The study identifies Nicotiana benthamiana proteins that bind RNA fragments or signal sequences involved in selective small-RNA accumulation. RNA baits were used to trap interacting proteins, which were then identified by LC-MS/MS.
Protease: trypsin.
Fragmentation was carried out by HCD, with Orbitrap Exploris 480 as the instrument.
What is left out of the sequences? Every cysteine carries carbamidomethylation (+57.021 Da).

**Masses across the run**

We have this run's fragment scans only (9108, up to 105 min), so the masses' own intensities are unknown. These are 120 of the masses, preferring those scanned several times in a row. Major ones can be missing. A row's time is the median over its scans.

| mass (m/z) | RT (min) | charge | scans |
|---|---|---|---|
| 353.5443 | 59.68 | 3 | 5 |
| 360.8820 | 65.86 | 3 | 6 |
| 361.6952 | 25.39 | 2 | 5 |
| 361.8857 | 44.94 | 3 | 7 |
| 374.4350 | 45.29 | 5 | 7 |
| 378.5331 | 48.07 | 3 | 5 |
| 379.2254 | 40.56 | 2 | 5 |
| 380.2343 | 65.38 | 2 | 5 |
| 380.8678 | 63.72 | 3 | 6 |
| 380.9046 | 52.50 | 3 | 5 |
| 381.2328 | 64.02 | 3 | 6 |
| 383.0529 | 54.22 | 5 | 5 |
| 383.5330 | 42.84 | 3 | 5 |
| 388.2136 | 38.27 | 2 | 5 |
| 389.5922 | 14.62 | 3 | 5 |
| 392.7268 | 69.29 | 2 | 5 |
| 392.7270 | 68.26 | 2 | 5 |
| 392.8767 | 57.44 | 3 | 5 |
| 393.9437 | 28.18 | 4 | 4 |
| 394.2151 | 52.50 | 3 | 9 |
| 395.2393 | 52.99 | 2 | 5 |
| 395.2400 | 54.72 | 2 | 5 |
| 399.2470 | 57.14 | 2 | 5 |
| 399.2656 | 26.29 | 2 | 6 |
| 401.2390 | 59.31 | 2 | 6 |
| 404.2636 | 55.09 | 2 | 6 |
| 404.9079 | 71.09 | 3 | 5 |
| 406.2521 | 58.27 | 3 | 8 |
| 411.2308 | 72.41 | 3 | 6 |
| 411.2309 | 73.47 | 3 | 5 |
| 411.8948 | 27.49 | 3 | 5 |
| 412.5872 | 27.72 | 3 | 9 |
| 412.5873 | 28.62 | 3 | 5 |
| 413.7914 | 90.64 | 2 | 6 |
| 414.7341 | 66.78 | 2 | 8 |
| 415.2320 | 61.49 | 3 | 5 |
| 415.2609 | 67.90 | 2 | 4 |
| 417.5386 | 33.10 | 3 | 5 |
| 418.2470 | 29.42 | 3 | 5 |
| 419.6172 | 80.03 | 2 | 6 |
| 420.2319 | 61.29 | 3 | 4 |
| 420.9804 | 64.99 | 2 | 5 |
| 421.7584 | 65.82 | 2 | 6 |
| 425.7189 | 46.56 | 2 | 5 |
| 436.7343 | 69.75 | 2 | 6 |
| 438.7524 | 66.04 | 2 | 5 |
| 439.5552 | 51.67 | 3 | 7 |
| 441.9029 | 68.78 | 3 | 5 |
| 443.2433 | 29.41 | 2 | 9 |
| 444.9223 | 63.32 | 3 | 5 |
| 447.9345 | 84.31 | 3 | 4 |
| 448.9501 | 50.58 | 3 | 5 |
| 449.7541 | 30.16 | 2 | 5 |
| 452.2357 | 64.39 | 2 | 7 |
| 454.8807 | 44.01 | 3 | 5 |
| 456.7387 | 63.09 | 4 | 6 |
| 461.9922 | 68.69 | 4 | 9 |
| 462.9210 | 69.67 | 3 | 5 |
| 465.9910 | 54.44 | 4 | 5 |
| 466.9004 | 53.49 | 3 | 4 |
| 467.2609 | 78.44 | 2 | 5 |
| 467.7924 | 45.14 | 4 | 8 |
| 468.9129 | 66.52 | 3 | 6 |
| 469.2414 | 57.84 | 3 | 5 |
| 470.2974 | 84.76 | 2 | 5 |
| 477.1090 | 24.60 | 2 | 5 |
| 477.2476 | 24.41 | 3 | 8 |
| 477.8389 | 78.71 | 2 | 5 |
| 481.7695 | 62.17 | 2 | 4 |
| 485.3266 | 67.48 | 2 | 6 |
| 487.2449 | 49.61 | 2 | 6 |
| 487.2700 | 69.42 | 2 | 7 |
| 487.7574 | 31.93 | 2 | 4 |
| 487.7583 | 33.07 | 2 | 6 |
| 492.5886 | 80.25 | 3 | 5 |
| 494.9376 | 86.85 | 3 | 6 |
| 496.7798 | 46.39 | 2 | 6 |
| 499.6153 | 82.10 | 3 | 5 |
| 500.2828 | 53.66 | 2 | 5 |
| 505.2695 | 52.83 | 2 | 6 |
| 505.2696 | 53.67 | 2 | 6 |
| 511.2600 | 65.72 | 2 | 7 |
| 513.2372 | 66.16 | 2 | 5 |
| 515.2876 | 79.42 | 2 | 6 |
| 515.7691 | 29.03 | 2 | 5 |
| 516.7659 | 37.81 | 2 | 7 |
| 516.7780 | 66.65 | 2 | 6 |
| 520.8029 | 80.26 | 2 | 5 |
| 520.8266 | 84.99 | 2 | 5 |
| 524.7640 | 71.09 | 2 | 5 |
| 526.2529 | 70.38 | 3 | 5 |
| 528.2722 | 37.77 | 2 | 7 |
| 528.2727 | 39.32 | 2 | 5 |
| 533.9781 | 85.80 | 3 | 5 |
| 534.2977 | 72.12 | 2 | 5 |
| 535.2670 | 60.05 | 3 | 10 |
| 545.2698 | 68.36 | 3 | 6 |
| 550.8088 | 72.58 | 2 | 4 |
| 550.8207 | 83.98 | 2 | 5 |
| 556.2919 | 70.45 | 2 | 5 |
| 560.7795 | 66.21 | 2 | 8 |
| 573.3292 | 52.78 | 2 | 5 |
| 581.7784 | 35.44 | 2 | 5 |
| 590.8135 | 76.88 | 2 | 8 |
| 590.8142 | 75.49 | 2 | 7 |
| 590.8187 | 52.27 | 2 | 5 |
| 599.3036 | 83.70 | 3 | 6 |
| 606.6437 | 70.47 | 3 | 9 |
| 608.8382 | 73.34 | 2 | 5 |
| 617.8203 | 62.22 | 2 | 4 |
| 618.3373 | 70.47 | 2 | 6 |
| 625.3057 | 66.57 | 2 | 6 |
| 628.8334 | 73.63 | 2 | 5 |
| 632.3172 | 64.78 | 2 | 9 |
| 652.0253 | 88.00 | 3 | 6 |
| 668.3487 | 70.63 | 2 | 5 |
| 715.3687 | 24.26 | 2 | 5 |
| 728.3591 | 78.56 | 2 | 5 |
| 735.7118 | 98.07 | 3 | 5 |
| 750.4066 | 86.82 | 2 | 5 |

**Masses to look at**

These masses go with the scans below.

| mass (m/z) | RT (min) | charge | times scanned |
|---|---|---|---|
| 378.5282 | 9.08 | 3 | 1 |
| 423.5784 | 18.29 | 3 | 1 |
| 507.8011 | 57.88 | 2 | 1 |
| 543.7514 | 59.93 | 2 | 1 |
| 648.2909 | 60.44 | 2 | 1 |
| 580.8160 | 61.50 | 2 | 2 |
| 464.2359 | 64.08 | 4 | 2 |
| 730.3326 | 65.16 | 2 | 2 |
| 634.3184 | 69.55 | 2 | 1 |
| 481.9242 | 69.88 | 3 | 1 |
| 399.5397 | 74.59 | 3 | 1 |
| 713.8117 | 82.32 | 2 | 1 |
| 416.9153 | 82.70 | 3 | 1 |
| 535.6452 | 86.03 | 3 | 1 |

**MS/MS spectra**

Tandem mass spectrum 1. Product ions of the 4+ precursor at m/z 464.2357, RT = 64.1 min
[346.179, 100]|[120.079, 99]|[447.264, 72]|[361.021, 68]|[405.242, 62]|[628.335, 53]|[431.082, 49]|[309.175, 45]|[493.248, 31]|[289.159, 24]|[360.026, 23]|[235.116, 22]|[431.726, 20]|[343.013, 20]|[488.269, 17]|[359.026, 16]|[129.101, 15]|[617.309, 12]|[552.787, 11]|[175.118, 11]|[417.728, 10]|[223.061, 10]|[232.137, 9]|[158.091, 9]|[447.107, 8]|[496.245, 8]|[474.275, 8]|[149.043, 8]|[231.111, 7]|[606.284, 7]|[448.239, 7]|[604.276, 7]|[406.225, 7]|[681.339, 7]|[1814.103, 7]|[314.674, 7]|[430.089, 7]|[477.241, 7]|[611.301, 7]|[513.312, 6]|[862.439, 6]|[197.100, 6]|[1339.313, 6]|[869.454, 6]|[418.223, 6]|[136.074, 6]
Rank 1: DRKLDPHIEEQFGGGR - 99%
Assigned peaks: {"175.12": "y1", "232.14": "y2", "289.16": "y3", "346.18": "y4", "493.25": "y5", "513.31": "b4", "628.34": "b5", "314.67": "b5^2", "862.44": "b7", "431.73": "b7^2", "488.27": "b8^2", "552.79": "b9^2", "617.31": "b10^2", "681.34": "b11^2", "158.09": "y1-NH3", "604.28": "y6-NH3", "611.30": "b5-NH3", "235.12": "internal PH", "477.24": "internal PHIE", "606.28": "internal PHIEE", "120.08": "imm F"}

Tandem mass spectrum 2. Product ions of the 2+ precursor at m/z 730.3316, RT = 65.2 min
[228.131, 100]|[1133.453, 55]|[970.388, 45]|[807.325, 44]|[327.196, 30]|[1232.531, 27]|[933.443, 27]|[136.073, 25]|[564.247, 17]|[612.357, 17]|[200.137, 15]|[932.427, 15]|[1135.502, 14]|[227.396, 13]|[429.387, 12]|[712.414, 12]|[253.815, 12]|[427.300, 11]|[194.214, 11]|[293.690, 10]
Rank 1: INVYYNEATCGR - 90%
Assigned peaks: {"564.25": "y5", "807.33": "y7", "970.39": "y8", "1133.45": "y9", "1232.53": "y10", "228.13": "b2", "327.20": "b3", "200.14": "a2", "136.07": "imm Y"}

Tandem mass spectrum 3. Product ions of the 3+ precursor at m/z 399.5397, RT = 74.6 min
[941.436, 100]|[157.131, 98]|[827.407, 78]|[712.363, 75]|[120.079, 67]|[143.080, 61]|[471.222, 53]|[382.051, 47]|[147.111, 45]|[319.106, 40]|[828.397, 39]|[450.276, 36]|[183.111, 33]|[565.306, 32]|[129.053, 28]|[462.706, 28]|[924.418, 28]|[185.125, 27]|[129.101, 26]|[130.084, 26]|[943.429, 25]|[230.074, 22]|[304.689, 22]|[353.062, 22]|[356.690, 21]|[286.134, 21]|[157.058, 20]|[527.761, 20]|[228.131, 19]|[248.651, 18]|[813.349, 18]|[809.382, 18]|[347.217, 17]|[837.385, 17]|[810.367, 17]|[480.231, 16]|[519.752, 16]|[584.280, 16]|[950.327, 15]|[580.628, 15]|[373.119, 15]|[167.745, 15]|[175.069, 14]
Rank 1: AALNDFDRFK - 99%
Assigned peaks: {"147.11": "y1", "450.28": "y3", "565.31": "y4", "712.36": "y5", "356.69": "y5^2", "941.44": "y7", "471.22": "y7^2", "527.76": "y8^2", "143.08": "b2", "129.10": "y1-H2O", "130.08": "y1-NH3", "809.38": "y6-H2O", "810.37": "y6-NH3", "924.42": "y7-NH3", "462.71": "y7-NH3^2", "157.13": "internal AL-CO", "185.13": "internal AL", "228.13": "internal LN", "230.07": "internal ND", "120.08": "imm F"}

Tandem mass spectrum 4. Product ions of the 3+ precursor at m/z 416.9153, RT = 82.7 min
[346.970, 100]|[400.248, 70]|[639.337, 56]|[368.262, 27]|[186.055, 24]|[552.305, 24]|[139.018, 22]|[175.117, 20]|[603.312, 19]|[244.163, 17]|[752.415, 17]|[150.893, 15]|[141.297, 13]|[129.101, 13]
Rank 1: KGTIPLSTYLR - 99%
Assigned peaks: {"175.12": "y1", "552.31": "y4", "639.34": "y5", "752.42": "y6", "400.25": "b4"}

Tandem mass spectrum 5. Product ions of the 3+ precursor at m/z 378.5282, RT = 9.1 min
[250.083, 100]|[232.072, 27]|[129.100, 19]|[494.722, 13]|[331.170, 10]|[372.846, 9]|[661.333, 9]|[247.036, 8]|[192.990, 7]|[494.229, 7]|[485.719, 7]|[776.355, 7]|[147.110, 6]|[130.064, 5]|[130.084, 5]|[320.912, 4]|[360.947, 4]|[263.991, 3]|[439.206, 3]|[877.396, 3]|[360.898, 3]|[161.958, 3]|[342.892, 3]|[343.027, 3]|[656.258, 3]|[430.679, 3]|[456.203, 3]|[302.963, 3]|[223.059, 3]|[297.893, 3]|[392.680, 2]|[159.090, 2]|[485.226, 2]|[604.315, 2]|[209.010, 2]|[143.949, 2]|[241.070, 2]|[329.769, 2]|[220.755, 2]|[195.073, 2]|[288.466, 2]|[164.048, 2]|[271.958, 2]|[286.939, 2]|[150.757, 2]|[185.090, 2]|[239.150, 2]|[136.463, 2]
Rank 1: KQTDGDRWK - 99%
Assigned peaks: {"147.11": "y1", "604.32": "y4", "661.33": "y5", "331.17": "y5^2", "776.36": "y6", "877.40": "y7", "439.21": "y7^2", "494.23": "b8^2", "129.10": "y1-H2O", "130.08": "y1-NH3", "494.72": "y8-NH3^2", "239.15": "b2-H2O", "456.20": "b4-NH3", "392.68": "b7-NH3^2", "485.23": "b8-H2O^2", "485.72": "b8-NH3^2", "372.85": "precursor-NH3^3", "159.09": "imm W"}

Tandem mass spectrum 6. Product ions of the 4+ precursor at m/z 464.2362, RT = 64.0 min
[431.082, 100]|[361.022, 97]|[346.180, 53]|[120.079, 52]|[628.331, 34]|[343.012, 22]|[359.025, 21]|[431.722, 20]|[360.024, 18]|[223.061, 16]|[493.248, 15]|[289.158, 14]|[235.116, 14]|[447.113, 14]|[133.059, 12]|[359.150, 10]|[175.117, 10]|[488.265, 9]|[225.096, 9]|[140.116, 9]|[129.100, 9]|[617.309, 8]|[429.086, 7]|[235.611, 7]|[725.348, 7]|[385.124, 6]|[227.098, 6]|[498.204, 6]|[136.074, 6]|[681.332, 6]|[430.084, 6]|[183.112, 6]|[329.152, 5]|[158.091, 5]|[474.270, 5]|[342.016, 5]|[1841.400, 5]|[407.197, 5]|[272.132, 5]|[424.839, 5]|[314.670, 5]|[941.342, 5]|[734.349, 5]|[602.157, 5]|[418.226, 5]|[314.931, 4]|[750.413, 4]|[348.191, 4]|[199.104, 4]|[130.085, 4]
The same precursor as scan 1 and at about the same time. Recurring here: that scan's b7^2, b8^2, b10^2, b11^2, y1, y3, y4 and y5.
Rank 1: DRKLDPHIEEQFGGGR - 99%
Assigned peaks: {"175.12": "y1", "289.16": "y3", "346.18": "y4", "493.25": "y5", "272.13": "b2", "628.33": "b5", "314.67": "b5^2", "431.72": "b7^2", "488.27": "b8^2", "617.31": "b10^2", "681.33": "b11^2", "158.09": "y1-NH3", "329.15": "y4-NH3", "120.08": "imm F"}

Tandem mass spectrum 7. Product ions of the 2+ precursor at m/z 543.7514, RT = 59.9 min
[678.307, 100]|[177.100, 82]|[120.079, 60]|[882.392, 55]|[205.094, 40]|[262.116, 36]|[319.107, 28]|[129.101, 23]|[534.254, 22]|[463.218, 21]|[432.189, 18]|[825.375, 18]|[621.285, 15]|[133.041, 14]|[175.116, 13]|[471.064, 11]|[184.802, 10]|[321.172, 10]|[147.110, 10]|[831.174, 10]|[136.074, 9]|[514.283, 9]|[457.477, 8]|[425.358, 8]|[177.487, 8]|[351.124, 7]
Rank 1: GFGFGSASGGSR - 99%
Assigned peaks: {"175.12": "y1", "463.22": "y5", "534.25": "y6", "621.29": "y7", "678.31": "y8", "825.38": "y9", "882.39": "y10", "205.09": "b2", "262.12": "b3", "177.10": "a2", "120.08": "imm F"}

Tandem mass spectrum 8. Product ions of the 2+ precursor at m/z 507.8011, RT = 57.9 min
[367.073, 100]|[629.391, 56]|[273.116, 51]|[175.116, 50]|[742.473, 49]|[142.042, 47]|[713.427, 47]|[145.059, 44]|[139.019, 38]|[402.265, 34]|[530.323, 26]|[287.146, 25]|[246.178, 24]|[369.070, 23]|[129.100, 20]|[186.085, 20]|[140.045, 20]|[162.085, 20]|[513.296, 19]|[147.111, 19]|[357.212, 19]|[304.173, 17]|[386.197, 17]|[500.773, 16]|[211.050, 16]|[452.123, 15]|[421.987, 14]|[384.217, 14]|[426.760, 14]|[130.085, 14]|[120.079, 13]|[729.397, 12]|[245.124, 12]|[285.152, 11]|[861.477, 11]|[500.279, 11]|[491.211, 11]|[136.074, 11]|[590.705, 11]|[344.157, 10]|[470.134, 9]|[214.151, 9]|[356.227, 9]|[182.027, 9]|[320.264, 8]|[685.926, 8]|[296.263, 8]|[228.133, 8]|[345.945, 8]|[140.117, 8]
Rank 1: SGQLVQGVVK - 99%
Assigned peaks: {"147.11": "y1", "246.18": "y2", "402.27": "y4", "530.32": "y5", "629.39": "y6", "742.47": "y7", "145.06": "b2", "273.12": "b3", "386.20": "b4", "129.10": "y1-H2O", "130.09": "y1-NH3", "513.30": "y5-NH3", "245.12": "a3", "285.15": "internal VQG", "384.22": "internal VQGV"}

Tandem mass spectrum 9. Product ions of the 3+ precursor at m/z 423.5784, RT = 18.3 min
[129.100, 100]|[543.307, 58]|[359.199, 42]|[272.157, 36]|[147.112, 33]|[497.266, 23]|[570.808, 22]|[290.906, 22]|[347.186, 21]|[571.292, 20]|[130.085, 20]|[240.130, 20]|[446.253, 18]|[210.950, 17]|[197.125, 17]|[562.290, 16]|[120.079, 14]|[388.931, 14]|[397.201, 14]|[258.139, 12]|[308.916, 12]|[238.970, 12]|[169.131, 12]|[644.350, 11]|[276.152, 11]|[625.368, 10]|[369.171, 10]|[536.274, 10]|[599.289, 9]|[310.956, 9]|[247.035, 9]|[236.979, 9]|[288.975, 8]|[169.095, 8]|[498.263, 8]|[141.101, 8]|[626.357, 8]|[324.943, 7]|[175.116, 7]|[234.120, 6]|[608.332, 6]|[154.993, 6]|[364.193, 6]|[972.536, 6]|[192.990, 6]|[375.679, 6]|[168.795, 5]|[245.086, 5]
Rank 1: KPAAEKTPVAEK - 99%
Assigned peaks: {"147.11": "y1", "276.15": "y2", "347.19": "y3", "446.25": "y4", "543.31": "y5", "272.16": "y5^2", "644.35": "y6", "972.54": "y9", "570.81": "y11^2", "497.27": "b5", "625.37": "b6", "129.10": "y1-H2O", "130.09": "y1-NH3", "258.14": "y2-H2O", "626.36": "y6-H2O", "562.29": "y11-NH3^2", "240.13": "b5-H2O^2", "608.33": "b6-NH3", "369.17": "internal PAAE", "397.20": "internal PVAE"}

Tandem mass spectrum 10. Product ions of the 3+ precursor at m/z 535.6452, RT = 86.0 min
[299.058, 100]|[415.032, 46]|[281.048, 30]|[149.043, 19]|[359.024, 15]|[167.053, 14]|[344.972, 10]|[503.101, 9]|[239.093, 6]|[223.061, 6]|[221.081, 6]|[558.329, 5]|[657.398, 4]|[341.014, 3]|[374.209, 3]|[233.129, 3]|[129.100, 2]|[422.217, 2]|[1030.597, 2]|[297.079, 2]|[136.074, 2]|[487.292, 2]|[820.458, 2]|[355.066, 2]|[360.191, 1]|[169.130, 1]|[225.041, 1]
Rank 1: M[+15.9949]IVSKPLYVALAQR - 90%
Assigned peaks: {"374.21": "y3", "487.29": "y4", "558.33": "y5", "657.40": "y6", "820.46": "y7", "1030.60": "y9", "360.19": "b3", "233.13": "a2", "136.07": "imm Y"}

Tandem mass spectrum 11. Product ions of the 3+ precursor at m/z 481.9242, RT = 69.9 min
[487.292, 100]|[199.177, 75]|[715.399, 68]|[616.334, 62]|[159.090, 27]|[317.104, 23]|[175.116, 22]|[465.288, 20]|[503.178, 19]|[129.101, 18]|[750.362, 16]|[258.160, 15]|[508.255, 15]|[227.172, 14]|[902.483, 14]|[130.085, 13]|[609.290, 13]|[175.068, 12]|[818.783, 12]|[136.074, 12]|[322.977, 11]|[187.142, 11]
Rank 1: IISDNWVEPSKR - 90%
Assigned peaks: {"175.12": "y1", "487.29": "y4", "616.33": "y5", "715.40": "y6", "609.29": "y10^2", "227.17": "b2", "199.18": "a2", "317.10": "internal SDN", "503.18": "internal SDNW", "159.09": "imm W"}

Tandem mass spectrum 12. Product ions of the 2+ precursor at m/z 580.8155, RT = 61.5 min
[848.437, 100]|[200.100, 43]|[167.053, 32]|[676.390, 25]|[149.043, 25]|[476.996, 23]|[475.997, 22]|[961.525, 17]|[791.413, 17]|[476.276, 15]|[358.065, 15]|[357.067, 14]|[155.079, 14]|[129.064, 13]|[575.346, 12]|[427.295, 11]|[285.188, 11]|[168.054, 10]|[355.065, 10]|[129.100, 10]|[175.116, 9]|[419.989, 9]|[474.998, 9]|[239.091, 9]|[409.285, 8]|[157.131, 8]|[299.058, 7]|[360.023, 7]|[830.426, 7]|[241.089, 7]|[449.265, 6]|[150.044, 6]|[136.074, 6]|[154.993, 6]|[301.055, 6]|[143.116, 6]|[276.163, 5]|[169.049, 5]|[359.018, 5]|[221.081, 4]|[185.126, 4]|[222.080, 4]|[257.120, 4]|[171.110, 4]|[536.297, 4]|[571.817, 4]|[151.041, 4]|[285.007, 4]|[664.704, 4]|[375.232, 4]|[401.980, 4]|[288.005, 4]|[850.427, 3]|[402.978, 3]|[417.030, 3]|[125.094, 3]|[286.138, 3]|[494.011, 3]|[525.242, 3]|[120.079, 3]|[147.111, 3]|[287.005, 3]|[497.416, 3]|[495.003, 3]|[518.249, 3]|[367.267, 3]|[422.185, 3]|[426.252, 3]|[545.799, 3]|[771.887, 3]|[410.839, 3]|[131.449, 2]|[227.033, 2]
Rank 1: AGALGDTVTVTR - 99%
Assigned peaks: {"175.12": "y1", "276.16": "y2", "375.23": "y3", "476.28": "y4", "575.35": "y5", "676.39": "y6", "791.41": "y7", "848.44": "y8", "961.53": "y9", "129.06": "b2", "200.10": "b3", "830.43": "y8-H2O", "143.12": "internal LG-CO", "157.13": "internal AL-CO", "171.11": "internal LG", "185.13": "internal AL", "286.14": "internal LGD"}

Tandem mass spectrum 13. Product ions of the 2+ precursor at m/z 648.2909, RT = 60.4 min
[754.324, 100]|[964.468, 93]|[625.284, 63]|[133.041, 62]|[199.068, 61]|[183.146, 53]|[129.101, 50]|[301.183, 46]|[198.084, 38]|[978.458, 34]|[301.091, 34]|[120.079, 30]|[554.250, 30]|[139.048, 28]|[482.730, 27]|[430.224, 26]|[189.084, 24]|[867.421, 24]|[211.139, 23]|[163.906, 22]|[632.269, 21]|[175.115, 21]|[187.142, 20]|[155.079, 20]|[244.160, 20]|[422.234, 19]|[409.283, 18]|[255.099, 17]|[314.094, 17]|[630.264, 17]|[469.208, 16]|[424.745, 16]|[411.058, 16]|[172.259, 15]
Rank 1: DTDPIEASYER - 99%
Assigned peaks: {"175.12": "y1", "554.25": "y4", "625.28": "y5", "754.32": "y6", "867.42": "y7", "964.47": "y8", "482.73": "y8^2", "199.07": "b2-H2O", "314.09": "b3-H2O", "189.08": "a2"}

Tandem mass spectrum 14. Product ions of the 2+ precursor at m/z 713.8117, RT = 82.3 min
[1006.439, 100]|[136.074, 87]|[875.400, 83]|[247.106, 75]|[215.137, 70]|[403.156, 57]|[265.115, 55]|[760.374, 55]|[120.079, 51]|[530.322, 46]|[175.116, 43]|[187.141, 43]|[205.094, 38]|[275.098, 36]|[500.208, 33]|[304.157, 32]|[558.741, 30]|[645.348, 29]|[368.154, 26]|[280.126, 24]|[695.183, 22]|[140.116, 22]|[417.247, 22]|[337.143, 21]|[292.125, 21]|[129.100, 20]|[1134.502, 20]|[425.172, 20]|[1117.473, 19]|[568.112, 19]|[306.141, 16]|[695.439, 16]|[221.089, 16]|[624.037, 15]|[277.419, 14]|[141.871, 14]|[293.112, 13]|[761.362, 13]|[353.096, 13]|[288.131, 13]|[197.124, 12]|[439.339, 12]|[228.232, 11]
Rank 1: EYQMDDDLLER - 99%
Assigned peaks: {"175.12": "y1", "304.16": "y2", "530.32": "y4", "645.35": "y5", "760.37": "y6", "875.40": "y7", "1006.44": "y8", "1134.50": "y9", "293.11": "b2", "1117.47": "y9-NH3", "558.74": "y9-H2O^2", "275.10": "b2-H2O", "403.16": "b3-H2O", "265.12": "a2", "292.13": "internal YQ", "136.07": "imm Y"}

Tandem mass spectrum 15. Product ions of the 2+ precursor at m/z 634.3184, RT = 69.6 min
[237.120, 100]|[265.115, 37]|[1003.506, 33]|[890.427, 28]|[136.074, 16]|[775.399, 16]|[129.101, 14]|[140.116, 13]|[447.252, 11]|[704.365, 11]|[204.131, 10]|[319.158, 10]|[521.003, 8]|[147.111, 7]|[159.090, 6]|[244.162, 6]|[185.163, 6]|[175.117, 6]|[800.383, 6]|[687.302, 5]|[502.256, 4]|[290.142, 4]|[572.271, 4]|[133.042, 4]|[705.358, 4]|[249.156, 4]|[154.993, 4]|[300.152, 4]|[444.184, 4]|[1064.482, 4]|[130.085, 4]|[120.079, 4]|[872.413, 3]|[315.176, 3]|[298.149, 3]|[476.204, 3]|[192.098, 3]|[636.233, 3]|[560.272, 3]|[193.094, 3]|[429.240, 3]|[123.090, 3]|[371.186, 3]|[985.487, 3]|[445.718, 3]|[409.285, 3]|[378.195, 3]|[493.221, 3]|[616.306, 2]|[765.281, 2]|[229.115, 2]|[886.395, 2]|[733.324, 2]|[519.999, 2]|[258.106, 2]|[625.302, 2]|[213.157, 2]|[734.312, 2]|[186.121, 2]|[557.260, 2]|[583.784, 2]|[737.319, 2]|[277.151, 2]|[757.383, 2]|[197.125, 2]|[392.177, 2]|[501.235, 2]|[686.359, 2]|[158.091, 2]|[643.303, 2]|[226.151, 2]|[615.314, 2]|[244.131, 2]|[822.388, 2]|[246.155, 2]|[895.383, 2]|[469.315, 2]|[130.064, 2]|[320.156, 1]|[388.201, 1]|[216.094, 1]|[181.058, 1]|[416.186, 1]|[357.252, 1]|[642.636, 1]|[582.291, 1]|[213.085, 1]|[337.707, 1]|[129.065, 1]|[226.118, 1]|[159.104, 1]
Rank 1: TYLDAAWKDGK - 99%
Assigned peaks: {"147.11": "y1", "204.13": "y2", "319.16": "y3", "447.25": "y4", "704.37": "y6", "775.40": "y7", "388.20": "y7^2", "890.43": "y8", "445.72": "y8^2", "1003.51": "y9", "502.26": "y9^2", "583.78": "y10^2", "265.12": "b2", "378.20": "b3", "493.22": "b4", "1064.48": "b9", "129.10": "y1-H2O", "130.09": "y1-NH3", "186.12": "y2-H2O", "429.24": "y4-H2O", "615.31": "y5-H2O", "616.31": "y5-NH3", "686.36": "y6-H2O", "757.38": "y7-H2O", "872.41": "y8-H2O", "985.49": "y9-H2O", "237.12": "a2", "625.30": "precursor-H2O^2", "229.12": "internal LD", "249.16": "internal YL-CO", "258.11": "internal DAA", "277.15": "internal YL", "300.15": "internal LDA", "315.18": "internal WK", "371.19": "internal LDAA", "392.18": "internal YLD", "444.18": "internal DAAW", "136.07": "imm Y", "159.09": "imm W"}

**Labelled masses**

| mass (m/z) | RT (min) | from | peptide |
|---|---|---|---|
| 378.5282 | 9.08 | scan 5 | KQTDGDRWK |
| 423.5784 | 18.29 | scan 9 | KPAAEKTPVAEK |
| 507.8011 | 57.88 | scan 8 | SGQLVQGVVK |
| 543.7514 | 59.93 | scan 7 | GFGFGSASGGSR |
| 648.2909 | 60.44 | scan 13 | DTDPIEASYER |
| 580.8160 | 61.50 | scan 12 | AGALGDTVTVTR |
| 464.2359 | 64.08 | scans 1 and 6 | DRKLDPHIEEQFGGGR |
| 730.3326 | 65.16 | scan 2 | INVYYNEATCGR |
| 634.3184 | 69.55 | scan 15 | TYLDAAWKDGK |
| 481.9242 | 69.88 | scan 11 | IISDNWVEPSKR |
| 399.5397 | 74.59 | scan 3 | AALNDFDRFK |
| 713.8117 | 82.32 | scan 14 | EYQMDDDLLER |
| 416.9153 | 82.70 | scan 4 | KGTIPLSTYLR |
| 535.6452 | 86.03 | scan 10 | M[+15.9949]IVSKPLYVALAQR |